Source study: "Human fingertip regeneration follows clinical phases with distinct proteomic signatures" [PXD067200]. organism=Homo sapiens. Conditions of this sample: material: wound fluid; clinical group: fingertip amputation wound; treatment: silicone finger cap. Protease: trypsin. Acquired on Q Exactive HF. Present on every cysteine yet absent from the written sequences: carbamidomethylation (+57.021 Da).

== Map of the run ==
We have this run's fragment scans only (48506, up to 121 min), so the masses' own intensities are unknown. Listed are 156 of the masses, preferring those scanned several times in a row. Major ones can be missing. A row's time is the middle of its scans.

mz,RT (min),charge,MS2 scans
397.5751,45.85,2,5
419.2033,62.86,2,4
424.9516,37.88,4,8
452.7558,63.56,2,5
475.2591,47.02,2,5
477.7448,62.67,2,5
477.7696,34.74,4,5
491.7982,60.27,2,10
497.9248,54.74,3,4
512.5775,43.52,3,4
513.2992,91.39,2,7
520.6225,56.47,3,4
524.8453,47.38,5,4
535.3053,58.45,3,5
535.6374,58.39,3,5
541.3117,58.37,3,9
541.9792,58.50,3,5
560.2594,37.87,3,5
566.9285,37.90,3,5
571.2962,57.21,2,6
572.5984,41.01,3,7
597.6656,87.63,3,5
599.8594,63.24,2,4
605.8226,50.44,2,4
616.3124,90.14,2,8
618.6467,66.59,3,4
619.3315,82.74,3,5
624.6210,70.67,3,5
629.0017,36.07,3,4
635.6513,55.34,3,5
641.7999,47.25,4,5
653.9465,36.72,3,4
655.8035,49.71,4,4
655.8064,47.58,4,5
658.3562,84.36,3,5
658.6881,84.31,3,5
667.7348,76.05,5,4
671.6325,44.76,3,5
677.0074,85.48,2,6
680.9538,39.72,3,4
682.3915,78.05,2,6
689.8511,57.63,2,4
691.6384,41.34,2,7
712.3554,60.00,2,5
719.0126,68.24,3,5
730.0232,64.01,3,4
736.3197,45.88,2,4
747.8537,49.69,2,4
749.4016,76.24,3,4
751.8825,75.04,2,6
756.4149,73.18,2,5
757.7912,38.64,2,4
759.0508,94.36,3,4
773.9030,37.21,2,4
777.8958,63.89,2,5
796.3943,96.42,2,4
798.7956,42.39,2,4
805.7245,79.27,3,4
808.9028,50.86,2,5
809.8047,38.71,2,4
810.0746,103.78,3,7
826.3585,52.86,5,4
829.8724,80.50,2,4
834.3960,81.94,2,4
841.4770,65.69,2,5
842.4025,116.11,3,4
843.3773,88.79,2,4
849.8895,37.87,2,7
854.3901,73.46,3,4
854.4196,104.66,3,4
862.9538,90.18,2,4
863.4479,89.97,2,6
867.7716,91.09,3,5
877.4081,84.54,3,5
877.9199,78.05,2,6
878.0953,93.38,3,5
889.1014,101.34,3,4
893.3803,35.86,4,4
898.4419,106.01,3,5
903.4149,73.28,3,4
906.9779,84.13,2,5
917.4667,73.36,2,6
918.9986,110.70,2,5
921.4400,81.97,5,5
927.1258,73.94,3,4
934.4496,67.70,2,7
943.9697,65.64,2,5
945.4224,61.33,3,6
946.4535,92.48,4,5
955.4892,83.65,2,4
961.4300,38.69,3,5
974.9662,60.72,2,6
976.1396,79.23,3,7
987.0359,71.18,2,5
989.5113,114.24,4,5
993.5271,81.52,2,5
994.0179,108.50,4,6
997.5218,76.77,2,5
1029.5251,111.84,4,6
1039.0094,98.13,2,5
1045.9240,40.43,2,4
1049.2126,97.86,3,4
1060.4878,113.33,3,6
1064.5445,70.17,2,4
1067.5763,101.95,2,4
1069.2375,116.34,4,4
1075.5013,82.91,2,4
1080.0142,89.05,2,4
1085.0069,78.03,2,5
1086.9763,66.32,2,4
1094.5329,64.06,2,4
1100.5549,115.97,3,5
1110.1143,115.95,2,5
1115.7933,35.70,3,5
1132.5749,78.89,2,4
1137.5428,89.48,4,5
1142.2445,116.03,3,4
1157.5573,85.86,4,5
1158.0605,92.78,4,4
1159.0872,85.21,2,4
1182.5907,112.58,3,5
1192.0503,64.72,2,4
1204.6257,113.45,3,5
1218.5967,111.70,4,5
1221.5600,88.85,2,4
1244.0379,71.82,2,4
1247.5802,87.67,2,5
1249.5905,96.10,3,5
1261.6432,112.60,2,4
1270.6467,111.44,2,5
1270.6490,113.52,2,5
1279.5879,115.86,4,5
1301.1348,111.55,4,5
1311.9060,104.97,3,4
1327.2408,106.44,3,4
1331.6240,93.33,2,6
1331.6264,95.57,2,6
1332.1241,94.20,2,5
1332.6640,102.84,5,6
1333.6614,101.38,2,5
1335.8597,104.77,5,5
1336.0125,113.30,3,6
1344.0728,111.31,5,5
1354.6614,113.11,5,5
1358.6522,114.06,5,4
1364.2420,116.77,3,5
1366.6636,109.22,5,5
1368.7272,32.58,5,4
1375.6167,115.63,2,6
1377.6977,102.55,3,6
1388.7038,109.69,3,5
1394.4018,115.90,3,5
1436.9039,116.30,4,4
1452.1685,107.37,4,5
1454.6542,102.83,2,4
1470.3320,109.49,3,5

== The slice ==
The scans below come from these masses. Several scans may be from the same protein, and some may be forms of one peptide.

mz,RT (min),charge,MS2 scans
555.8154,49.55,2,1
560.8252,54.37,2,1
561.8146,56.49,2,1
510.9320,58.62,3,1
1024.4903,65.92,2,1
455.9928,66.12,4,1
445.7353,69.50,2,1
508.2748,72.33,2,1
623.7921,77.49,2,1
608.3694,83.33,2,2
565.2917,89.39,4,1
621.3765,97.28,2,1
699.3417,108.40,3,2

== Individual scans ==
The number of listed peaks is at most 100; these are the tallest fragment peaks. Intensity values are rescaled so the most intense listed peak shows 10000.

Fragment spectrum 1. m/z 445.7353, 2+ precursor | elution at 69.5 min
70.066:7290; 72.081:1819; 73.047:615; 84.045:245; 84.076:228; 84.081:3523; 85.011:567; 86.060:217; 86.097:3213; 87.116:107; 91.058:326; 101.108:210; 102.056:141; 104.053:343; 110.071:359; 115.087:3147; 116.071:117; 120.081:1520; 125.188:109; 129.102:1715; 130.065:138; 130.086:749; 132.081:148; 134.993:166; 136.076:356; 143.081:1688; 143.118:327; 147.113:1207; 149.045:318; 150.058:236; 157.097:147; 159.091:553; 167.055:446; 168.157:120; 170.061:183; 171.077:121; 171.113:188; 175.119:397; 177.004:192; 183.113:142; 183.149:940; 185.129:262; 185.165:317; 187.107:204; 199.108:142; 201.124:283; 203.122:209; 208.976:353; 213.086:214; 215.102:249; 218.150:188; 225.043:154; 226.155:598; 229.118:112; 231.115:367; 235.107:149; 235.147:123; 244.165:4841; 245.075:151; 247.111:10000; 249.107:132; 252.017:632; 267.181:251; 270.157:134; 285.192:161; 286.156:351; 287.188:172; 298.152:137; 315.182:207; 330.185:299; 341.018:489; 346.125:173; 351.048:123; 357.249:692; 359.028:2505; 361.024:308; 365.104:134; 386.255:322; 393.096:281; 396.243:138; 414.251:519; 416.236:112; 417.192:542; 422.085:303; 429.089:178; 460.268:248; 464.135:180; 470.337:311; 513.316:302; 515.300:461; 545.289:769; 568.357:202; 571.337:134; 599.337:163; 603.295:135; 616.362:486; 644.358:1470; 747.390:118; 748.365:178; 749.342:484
Peak annotations:
ion	m/z
y1 +M	150.06
y2 +P	247.11
b2 +KW	315.18
b3 +V	414.25
b4 +M	545.29
b5 +V	644.36
b2-17	298.15
b3-18	396.24
a1	101.11
a2	287.19
a3	386.26
a5	616.36
internal VMV	330.19
internal WVM	417.19
immonium P	70.07
immonium V	72.08
immonium K-17	84.08
immonium M	104.05
immonium W	159.09
Candidates: {"KWVMVPM": 0.90}
Protein: Alpha-1-antichymotrypsin (SERPINA3, P01011)

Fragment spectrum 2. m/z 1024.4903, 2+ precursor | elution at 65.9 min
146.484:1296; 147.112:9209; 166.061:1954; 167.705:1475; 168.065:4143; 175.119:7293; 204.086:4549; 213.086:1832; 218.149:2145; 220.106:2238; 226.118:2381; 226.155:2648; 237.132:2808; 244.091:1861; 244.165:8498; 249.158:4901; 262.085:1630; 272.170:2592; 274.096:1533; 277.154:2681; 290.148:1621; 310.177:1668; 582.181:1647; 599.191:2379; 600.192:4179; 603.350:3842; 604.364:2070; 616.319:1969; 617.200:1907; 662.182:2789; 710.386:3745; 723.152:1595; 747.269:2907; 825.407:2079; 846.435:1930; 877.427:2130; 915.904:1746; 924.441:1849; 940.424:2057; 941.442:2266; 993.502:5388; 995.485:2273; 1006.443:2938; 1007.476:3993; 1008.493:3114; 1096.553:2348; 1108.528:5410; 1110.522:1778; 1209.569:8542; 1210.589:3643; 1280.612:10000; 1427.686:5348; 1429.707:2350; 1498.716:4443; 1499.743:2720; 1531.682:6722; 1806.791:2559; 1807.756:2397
Peak annotations:
ion	m/z
y1 +K	147.11
y6	603.35
y8 +QD	846.44
y9 +F	993.50
y10 +D	1108.53
y11 +T	1209.57
y12 +A	1280.61
y13 +F	1427.69
y14 +A	1498.72
b2 +LY	277.15
b9	940.42
a2	249.16
internal AFA	290.15
Candidates: {"LYGSEAFATDFQDS[+27.9949]AAAKK": 0.50, "LYGSEAFATDFQDSAAAK[+27.9949]K": 0.35}
Protein: Alpha-1-antichymotrypsin (SERPINA3, P01011)

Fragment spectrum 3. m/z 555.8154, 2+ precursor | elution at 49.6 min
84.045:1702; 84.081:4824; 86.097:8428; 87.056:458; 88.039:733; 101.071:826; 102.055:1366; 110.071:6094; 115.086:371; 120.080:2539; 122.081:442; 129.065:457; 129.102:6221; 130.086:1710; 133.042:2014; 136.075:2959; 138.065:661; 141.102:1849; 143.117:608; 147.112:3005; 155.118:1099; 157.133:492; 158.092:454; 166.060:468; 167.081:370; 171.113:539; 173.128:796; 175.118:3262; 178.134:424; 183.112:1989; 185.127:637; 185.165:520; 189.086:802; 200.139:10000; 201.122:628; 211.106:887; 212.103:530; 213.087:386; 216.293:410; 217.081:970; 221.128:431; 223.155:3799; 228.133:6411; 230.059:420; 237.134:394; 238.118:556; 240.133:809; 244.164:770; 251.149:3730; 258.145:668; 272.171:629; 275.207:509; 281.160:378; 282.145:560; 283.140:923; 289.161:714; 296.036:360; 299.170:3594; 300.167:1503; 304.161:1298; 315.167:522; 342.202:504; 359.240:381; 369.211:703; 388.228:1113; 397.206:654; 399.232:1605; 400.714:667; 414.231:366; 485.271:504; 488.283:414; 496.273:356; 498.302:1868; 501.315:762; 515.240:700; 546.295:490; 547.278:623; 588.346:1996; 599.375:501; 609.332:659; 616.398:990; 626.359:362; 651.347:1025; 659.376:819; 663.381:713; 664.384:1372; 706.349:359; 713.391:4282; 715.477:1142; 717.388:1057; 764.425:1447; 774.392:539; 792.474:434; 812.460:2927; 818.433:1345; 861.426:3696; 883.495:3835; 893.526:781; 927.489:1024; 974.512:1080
Peak annotations:
ion	m/z
y1 +K	147.11
y2 +H[+15.9949]	300.17
y3 +V	399.23
y4 +V	498.30
y5 +Q	626.36
y6 +S	713.39
y7 +V	812.46
y8 +A	883.50
b2 +NL	228.13
b3 +A	299.17
b5 +VS	485.27
y1-18	129.10
y1-17	130.09
y2-17	283.14
y5-17	609.33
b2-17	211.11
b3-18	281.16
b3-17	282.15
a1	87.06
a2	200.14
internal AV-28	143.12
internal LA-28	157.13
internal AV	171.11
internal LA	185.13
internal AVS-18	240.13
internal AVS	258.15
internal VSQ	315.17
internal VSQV	414.23
immonium Q-17	84.05
immonium K-17	84.08
immonium L/I	86.10
immonium Q	101.07
immonium H	110.07
Candidates: {"NLAVSQVVH[+15.9949]K": 0.90}
Protein: Alpha-1-antichymotrypsin (SERPINA3, P01011)

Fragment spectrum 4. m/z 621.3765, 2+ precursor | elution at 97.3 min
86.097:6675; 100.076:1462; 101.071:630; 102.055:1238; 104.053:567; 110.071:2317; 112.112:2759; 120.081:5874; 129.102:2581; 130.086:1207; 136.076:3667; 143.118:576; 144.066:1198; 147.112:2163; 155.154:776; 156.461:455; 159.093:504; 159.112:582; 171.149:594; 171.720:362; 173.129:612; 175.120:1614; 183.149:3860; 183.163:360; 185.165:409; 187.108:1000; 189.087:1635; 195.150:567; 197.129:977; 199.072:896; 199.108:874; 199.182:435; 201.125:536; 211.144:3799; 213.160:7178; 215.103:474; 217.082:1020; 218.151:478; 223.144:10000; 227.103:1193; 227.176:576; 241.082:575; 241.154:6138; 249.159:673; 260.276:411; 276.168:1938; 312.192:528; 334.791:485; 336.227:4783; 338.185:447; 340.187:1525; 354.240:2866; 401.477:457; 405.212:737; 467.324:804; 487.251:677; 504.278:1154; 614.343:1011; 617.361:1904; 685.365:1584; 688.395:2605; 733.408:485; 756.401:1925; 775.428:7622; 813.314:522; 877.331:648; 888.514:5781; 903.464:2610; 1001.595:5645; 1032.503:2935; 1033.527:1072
Peak annotations:
ion	m/z
y1 +R	175.12
y2 +T	276.17
y3 +E	405.21
y4 +V	504.28
y5 +L	617.36
y6 +A	688.40
y7 +S	775.43
y8 +L	888.51
y9 +L	1001.60
b2 +[+26.0157]-IT	241.15
b3 +L	354.24
b4 +L	467.32
y4-17	487.25
b2-18	223.14
b3-18	336.23
a1	112.11
a2	213.16
internal LS-28	173.13
internal LL-28	199.18
internal LS	201.13
internal LL	227.18
immonium L/I	86.10
immonium E	102.06
Candidates: {"[+26.0157]-ITLLSALVETR": 0.80}
Protein: Alpha-1-antichymotrypsin (SERPINA3, P01011), if the peptide is right

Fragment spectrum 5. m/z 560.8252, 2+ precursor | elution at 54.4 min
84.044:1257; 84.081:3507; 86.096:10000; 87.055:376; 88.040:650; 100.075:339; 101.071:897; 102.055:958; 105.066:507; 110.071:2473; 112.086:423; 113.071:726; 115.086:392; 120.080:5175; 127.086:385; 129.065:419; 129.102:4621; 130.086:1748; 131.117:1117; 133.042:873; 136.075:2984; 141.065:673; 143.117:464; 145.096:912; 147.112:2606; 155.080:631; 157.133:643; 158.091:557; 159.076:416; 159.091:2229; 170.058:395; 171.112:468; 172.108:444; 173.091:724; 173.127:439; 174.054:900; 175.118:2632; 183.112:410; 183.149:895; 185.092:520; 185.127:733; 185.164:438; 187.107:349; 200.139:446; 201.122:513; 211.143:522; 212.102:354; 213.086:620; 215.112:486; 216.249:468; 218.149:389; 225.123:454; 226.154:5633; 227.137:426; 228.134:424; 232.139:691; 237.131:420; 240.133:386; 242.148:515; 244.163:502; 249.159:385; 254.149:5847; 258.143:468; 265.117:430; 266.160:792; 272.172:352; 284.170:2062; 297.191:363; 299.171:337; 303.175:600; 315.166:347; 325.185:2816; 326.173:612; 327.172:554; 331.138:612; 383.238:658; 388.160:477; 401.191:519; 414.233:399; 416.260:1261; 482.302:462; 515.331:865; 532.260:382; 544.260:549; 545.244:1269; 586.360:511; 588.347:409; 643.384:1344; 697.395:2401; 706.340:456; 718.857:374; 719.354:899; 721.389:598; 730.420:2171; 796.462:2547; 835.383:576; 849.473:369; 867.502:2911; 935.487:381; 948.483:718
Peak annotations:
ion	m/z
y1 +K	147.11
y2 +H	284.17
y3 +V	383.24
y4 +V	482.30
y6 +SQ	697.40
y7 +V	796.46
y8 +A	867.50
b1 +[+26.0157]-N	141.07
b2 +L	254.15
b3 +A	325.19
y1-18	129.10
y1-17	130.09
y2-18	266.16
b7-17	721.39
a1	113.07
a2	226.15
a3	297.19
internal AVS-18	240.13
internal AVS	258.14
internal VSQ	315.17
internal VSQV	414.23
immonium Q-17	84.04
immonium K-17	84.08
immonium L/I	86.10
immonium N	87.06
immonium Q	101.07
immonium H	110.07
Candidates: {"[+26.0157]-NLAVSQVVHK": 0.85}
Protein: Alpha-1-antichymotrypsin (SERPINA3, P01011)

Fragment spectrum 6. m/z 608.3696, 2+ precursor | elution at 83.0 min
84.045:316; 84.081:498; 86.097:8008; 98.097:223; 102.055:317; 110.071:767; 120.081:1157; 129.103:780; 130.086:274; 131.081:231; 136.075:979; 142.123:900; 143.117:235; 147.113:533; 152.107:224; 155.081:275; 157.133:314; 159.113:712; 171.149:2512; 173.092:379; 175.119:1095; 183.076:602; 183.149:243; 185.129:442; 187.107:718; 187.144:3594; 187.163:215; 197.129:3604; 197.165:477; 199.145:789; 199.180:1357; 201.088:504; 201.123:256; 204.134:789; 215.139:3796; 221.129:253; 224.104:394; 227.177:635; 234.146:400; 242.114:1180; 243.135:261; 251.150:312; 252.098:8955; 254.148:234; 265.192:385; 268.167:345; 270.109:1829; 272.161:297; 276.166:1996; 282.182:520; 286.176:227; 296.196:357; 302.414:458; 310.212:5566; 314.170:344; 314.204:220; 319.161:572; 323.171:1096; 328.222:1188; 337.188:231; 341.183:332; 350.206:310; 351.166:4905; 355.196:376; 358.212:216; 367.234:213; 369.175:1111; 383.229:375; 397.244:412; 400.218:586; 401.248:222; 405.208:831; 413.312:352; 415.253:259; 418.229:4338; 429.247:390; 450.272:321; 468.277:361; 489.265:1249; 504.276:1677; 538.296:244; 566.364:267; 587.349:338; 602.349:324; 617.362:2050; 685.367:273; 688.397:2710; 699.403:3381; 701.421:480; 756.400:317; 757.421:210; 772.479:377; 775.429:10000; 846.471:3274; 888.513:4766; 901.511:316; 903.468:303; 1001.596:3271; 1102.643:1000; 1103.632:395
Peak annotations:
ion	m/z
y1 +R	175.12
y2 +T	276.17
y3 +E	405.21
y4 +V	504.28
y5 +L	617.36
y6 +A	688.40
y7 +S	775.43
y8 +L	888.51
y9 +L	1001.60
y10 +T	1102.64
b2 +IT	215.14
b3 +L	328.22
y7-18	757.42
b2-18	197.13
b3-18	310.21
a2	187.14
internal AL-28	157.13
internal AL	185.13
internal LL-28	199.18
internal LS	201.12
internal LL	227.18
internal LSA-18	254.15
internal LSA	272.16
internal LLS-18	296.20
internal LLS	314.20
internal TLLS	415.25
immonium E-18	84.05
immonium L/I	86.10
immonium E	102.06
Candidates: {"ITLLSALVETR": 0.99}
Protein: Alpha-1-antichymotrypsin (SERPINA3, P01011)

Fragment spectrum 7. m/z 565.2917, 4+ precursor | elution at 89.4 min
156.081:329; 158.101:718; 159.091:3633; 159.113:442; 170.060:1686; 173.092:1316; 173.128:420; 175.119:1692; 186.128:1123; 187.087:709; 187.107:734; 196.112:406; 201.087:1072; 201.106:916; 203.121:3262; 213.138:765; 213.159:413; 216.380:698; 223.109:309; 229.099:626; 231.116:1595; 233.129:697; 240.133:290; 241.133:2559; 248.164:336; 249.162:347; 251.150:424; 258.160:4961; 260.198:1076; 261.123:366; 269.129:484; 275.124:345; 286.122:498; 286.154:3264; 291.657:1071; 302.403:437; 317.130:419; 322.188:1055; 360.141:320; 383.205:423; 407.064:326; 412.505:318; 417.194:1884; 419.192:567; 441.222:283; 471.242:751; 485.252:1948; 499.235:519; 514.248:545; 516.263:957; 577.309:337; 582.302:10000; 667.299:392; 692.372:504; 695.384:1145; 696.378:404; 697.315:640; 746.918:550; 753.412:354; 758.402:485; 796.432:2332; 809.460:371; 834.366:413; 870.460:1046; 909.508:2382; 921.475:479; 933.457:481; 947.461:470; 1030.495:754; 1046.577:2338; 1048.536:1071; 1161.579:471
Peak annotations:
ion	m/z
y1 +R	175.12
y2 +F	322.19
y3 +Y	485.25
y4 +P	582.30
y4^2+	291.66
y5 +I	695.38
y6 +T	796.43
y7 +L	909.51
y8 +H	1046.58
y11^2+ +SLH	692.37
y15^2+	921.48
b2 +WV	286.15
b3 +M	417.19
b4 +V	516.26
a2	258.16
internal PM-28	201.11
internal VM-28	203.12
internal PM	229.10
internal VM	231.12
internal PY-28	233.13
internal LH	251.15
internal PY	261.12
internal HH	275.12
internal PMM	360.14
internal PMMSLH	697.32
immonium W	159.09
Candidates: {"WVMVPMMSLHHLTIPYFR": 0.99}
Protein: Alpha-1-antichymotrypsin (SERPINA3, P01011)

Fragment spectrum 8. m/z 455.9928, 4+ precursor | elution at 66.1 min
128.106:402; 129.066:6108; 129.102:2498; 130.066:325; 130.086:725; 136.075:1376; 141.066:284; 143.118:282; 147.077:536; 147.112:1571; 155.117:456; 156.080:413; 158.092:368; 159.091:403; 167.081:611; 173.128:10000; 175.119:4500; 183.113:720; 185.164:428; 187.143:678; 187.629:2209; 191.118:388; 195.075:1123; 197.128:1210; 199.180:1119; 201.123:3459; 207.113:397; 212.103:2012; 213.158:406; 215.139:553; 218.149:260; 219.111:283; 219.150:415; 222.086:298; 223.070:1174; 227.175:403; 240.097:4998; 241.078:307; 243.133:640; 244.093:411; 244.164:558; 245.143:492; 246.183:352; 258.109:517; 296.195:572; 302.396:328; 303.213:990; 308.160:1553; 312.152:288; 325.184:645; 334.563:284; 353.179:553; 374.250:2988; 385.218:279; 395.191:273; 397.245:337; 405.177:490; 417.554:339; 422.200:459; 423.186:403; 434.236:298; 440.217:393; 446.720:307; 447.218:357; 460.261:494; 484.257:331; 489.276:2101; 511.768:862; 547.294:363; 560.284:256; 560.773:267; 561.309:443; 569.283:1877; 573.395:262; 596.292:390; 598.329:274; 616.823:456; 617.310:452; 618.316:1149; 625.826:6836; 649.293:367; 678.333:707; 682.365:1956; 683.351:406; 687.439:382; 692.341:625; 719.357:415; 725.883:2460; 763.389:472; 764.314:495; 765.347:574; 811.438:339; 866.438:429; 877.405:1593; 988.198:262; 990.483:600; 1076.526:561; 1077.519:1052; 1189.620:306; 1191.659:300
Peak annotations:
ion	m/z
y1 +R	175.12
y2 +K	303.21
y3 +A	374.25
y3^2+	187.63
y4 +D	489.28
y4^2+	245.14
y5 +E	618.32
y7 +FT	866.44
y8^2+ +R	511.77
y9^2+ +D	569.28
y10^2+ +L	625.83
y10^3+	417.55
y11^2+ +L	682.37
y12^2+ +S	725.88
y12^3+	484.26
b2 +EQ	258.11
y1-17	158.09
y9-18^2+	560.28
y9-17^2+	560.77
y10-18^2+	616.82
y10-17^2+	617.31
b2-18	240.10
b2-17	241.08
b3-18	353.18
b4-18	440.22
internal LDR	385.22
Candidates: {"EQLSLLDRFTEDAKR": 0.99}
Protein: Alpha-1-antichymotrypsin (SERPINA3, P01011)

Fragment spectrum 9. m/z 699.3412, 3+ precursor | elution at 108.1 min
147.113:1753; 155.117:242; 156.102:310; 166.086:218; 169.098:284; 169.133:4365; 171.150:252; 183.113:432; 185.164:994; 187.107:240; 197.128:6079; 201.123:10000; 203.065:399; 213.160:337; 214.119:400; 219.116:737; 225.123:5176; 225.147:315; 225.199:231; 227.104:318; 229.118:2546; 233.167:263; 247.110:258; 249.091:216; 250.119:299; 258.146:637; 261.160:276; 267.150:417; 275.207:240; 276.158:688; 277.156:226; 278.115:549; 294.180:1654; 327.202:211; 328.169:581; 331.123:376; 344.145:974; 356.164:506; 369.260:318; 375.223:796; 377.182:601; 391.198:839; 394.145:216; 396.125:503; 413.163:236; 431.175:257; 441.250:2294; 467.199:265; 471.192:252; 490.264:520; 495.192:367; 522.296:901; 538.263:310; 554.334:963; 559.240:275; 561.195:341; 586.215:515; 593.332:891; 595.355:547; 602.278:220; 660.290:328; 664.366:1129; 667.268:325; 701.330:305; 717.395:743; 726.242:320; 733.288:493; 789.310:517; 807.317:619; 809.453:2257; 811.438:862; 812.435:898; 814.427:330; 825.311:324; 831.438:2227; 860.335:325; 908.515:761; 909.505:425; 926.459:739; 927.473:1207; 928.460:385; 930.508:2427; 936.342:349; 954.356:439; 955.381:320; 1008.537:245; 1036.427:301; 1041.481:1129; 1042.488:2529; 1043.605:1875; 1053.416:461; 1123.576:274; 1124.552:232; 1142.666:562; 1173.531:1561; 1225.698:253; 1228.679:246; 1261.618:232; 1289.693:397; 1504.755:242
Peak annotations:
ion	m/z
y1 +K	147.11
y2 +F	294.18
y3 +F	441.25
y4 +I	554.33
y5 +Y	717.40
y6 +N	831.44
y7 +V	930.51
y8 +L	1043.61
y8^2+	522.30
y9 +V	1142.67
y10 +M[+15.9949]	1289.69
b2 +DL	229.12
b3 +D	344.15
b4 +S	431.18
b5 +Q	559.24
b6 +T	660.29
b7 +M[+15.9949]	807.32
b8 +M[+15.9949]	954.36
b9 +V	1053.42
y2-17	277.16
y10-64	1225.70
b4-18	413.16
b7-18	789.31
b8-18	936.34
a2	201.12
internal LVN	327.20
internal DSQ	331.12
internal VNY	377.18
internal NYI	391.20
internal M[+15.9949]M[+15.9949]V	394.15
internal TM[+15.9949]M[+15.9949]	396.13
internal LVNY	490.26
internal TM[+15.9949]M[+15.9949]V	495.19
internal NYIF	538.26
Candidates: {"DLDSQTM[+15.9949]M[+15.9949]VLVNYIFFK": 0.99}
Protein: Alpha-1-antichymotrypsin (SERPINA3, P01011)

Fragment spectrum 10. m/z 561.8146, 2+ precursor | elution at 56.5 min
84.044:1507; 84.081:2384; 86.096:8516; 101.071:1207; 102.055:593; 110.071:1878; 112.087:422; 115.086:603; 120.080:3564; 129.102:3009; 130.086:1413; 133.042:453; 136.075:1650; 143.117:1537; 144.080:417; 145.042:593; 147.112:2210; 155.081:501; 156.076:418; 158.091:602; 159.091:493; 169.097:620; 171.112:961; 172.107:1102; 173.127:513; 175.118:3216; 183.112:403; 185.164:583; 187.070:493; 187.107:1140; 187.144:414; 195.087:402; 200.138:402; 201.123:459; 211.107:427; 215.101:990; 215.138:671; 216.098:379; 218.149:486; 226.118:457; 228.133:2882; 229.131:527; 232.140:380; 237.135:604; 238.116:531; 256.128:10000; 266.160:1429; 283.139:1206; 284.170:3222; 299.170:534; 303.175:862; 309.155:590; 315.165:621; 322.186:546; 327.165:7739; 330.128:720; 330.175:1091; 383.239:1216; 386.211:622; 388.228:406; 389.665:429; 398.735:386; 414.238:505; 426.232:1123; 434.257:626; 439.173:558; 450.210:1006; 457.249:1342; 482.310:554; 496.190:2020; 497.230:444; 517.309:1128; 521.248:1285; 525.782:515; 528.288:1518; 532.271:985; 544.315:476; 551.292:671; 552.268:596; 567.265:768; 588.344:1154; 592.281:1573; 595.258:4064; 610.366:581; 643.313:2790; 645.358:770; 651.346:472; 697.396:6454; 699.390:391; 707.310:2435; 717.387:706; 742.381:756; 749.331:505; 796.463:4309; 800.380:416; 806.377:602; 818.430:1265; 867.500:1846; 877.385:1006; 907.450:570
Against scan 5, the neutral mass is about 1.98 Da heavier. Recurring here: scan 5's y1, y2, y3, y4, y6, y7 and y8. Shifted by that mass: scan 5's b2 to 256.13, b3 to 327.17.
Peak annotations:
ion	m/z
y1 +K	147.11
y2 +H	284.17
y3 +V	383.24
y4 +V	482.31
y5 +Q	610.37
y6 +S	697.40
y7 +V	796.46
y7^2+	398.74
y8 +A	867.50
y8^2+	434.26
b2 +[+27.9949]-NL	256.13
b3 +A	327.17
b4 +V	426.23
y1-18	129.10
y1-17	130.09
y2-18	266.16
b2-18	238.12
b3-18	309.16
a2	228.13
a3	299.17
internal AV-28	143.12
internal VS-18	169.10
internal AV	171.11
internal VS	187.11
internal SQ	216.10
internal VH	237.14
internal VSQ	315.17
immonium Q-17	84.04
immonium K-17	84.08
immonium L/I	86.10
immonium Q	101.07
immonium H	110.07
Candidates: {"[+27.9949]-NLAVSQVVHK": 0.85}
Protein: Alpha-1-antichymotrypsin (SERPINA3, P01011)

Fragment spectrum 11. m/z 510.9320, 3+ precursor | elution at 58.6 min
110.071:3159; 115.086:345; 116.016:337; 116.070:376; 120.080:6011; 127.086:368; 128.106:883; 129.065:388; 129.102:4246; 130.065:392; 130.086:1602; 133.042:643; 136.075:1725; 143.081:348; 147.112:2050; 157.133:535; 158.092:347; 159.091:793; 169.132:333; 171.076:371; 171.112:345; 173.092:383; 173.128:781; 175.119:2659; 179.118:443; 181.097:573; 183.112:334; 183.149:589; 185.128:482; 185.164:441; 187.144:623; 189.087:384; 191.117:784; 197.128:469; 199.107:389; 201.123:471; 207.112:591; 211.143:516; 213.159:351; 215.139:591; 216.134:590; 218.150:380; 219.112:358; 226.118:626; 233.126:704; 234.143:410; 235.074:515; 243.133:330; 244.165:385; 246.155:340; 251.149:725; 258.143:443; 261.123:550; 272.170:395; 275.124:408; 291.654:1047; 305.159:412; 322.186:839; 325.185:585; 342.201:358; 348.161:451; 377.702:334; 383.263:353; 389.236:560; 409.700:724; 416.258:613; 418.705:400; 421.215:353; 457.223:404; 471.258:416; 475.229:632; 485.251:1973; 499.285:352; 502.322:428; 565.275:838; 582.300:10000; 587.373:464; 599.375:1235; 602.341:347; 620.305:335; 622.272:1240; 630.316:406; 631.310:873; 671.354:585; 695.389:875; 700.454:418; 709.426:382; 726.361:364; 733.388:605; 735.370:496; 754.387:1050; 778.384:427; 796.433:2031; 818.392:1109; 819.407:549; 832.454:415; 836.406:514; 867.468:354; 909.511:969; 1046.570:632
Relative to scan 7, the neutral mass is about 727.36 Da lighter. The peaks in common include that scan's y2, y3, y4, y4^2+, y5, y6, y7 and y8.
Peak annotations:
ion	m/z
y1 +R	175.12
y2 +F	322.19
y3 +Y	485.25
y3^2+	243.13
y4 +P	582.30
y4^2+	291.65
y5 +I	695.39
y6 +T	796.43
y7 +L	909.51
y8 +H	1046.57
b2 +M[+15.9949]S	235.07
b3 +L	348.16
b5 +HH	622.27
b6 +L	735.37
b7 +T	836.41
b7^2+	418.71
y1-17	158.09
y2-17	305.16
y4-17	565.28
b2-64	171.08
b4-64	421.22
b7-18	818.39
b7-18^2+	409.70
internal SL-28	173.13
internal SL-18	183.11
internal IP-28	183.15
internal LT-28	187.14
internal LT-18	197.13
internal SL	201.12
internal IP	211.14
internal LT	215.14
internal PY-28	233.13
internal LH	251.15
internal PY	261.12
internal HH	275.12
immonium H	110.07
immonium F	120.08
immonium Y	136.08
Candidates: {"M[+15.9949]SLHHLTIPYFR": 0.98}
Protein: Alpha-1-antichymotrypsin (SERPINA3, P01011)

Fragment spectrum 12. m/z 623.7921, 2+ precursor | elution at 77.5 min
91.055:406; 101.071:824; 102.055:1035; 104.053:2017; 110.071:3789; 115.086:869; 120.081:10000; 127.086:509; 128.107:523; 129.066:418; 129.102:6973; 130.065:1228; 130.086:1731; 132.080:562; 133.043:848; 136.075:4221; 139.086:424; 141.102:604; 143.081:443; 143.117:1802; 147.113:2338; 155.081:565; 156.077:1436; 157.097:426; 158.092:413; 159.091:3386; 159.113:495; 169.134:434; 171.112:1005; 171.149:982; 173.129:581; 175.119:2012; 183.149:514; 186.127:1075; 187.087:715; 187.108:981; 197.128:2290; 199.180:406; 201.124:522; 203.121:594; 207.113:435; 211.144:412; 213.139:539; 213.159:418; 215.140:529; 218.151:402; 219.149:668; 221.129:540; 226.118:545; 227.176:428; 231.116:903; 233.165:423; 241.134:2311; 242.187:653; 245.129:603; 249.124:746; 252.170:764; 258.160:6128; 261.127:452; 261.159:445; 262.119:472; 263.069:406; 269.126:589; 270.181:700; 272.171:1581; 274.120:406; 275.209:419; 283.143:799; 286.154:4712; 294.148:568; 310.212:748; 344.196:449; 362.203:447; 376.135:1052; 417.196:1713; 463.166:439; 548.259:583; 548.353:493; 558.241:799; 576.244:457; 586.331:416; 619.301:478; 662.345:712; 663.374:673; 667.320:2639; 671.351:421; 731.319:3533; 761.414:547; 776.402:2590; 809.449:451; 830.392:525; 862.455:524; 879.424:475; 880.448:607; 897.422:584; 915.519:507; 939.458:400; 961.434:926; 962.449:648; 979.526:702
Peak annotations:
ion	m/z
y1 +H	156.08
y6	731.32
y7 +V	830.39
y8 +M	961.43
b2 +WV	286.15
b3 +M	417.20
y6-64	667.32
a2	258.16
internal PMM[+15.9949]	376.14
internal PMM[+15.9949]S	463.17
immonium M	104.05
immonium H	110.07
immonium W	159.09
Candidates: {"WVMVPMM[+15.9949]SLH": 0.30, "WVMVPM[+15.9949]MSLH": 0.20}
Protein: Alpha-1-antichymotrypsin (SERPINA3, P01011), if the peptide is right

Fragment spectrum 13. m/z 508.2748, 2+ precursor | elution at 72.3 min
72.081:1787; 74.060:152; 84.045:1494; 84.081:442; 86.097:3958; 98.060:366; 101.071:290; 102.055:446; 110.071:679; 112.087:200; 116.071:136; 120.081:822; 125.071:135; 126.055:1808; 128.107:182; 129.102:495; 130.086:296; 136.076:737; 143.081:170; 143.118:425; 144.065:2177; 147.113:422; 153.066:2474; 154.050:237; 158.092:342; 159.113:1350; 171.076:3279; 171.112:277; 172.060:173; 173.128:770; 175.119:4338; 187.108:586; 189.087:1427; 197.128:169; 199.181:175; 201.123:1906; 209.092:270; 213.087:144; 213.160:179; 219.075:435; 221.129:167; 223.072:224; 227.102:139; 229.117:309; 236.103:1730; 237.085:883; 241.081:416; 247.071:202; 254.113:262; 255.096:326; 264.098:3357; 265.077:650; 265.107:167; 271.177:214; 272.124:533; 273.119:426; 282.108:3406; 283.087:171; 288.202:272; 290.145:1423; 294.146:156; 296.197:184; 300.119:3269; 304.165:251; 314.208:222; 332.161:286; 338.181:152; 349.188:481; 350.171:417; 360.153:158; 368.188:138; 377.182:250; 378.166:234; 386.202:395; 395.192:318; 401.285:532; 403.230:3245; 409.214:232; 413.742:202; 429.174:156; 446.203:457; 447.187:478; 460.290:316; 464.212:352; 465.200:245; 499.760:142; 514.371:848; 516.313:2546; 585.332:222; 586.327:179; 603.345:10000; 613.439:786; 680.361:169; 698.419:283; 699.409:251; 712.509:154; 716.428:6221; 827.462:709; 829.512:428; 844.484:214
Peak annotations:
ion	m/z
y1 +R	175.12
y2 +D	290.15
y3 +L	403.23
y4 +L	516.31
y5 +S	603.35
y6 +L	716.43
y7 +Q	844.48
b1 +[+42.0106]-E	172.06
b2 +Q	300.12
y1-17	158.09
y2-17	273.12
y3-17	386.20
y5-18	585.33
y6-18	698.42
y7-17	827.46
y7-18^2+	413.74
b2-18	282.11
b3-18	395.19
a1	144.07
a2	272.12
prec-17^2+	499.76
internal LS-28	173.13
internal LS	201.12
internal LD	229.12
internal LSL-18	296.20
internal LSL	314.21
immonium E-18	84.05
immonium L/I	86.10
immonium Q	101.07
immonium E	102.06
immonium R-17	112.09
Candidates: {"[+42.0106]-EQLSLLDR": 0.85}
Protein: Alpha-1-antichymotrypsin (SERPINA3, P01011)

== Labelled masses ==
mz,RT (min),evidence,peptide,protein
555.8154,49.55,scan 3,NLAVSQVVH[+15.9949]K,SERPINA3
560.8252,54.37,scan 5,[+26.0157]-NLAVSQVVHK,SERPINA3
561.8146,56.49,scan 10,[+27.9949]-NLAVSQVVHK,SERPINA3
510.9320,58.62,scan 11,M[+15.9949]SLHHLTIPYFR,SERPINA3
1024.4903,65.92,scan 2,LYGSEAFATDFQDS[+27.9949]AAAKK (site uncertain),SERPINA3
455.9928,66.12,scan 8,EQLSLLDRFTEDAKR,SERPINA3
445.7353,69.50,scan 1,KWVMVPM,SERPINA3
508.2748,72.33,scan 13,[+42.0106]-EQLSLLDR,SERPINA3
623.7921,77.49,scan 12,WVMVPMM[+15.9949]SLH (only a guess),"SERPINA3, if the peptide is right"
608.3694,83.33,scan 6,ITLLSALVETR,SERPINA3
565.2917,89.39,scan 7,WVMVPMMSLHHLTIPYFR,SERPINA3
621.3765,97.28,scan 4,[+26.0157]-ITLLSALVETR (uncertain),"SERPINA3, if the peptide is right"
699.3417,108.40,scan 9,DLDSQTM[+15.9949]M[+15.9949]VLVNYIFFK,SERPINA3

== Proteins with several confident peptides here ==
- Scans 1, 2, 3, 5, 6, 7, 8, 9, 10, 11 and 13: 9 peptides of Alpha-1-antichymotrypsin (SERPINA3, P01011). These scans cover residues 145-178, 198-214, 237-255, 351-360 and 380-390 of its 423 residues. Scans 4 and 12 may belong here too.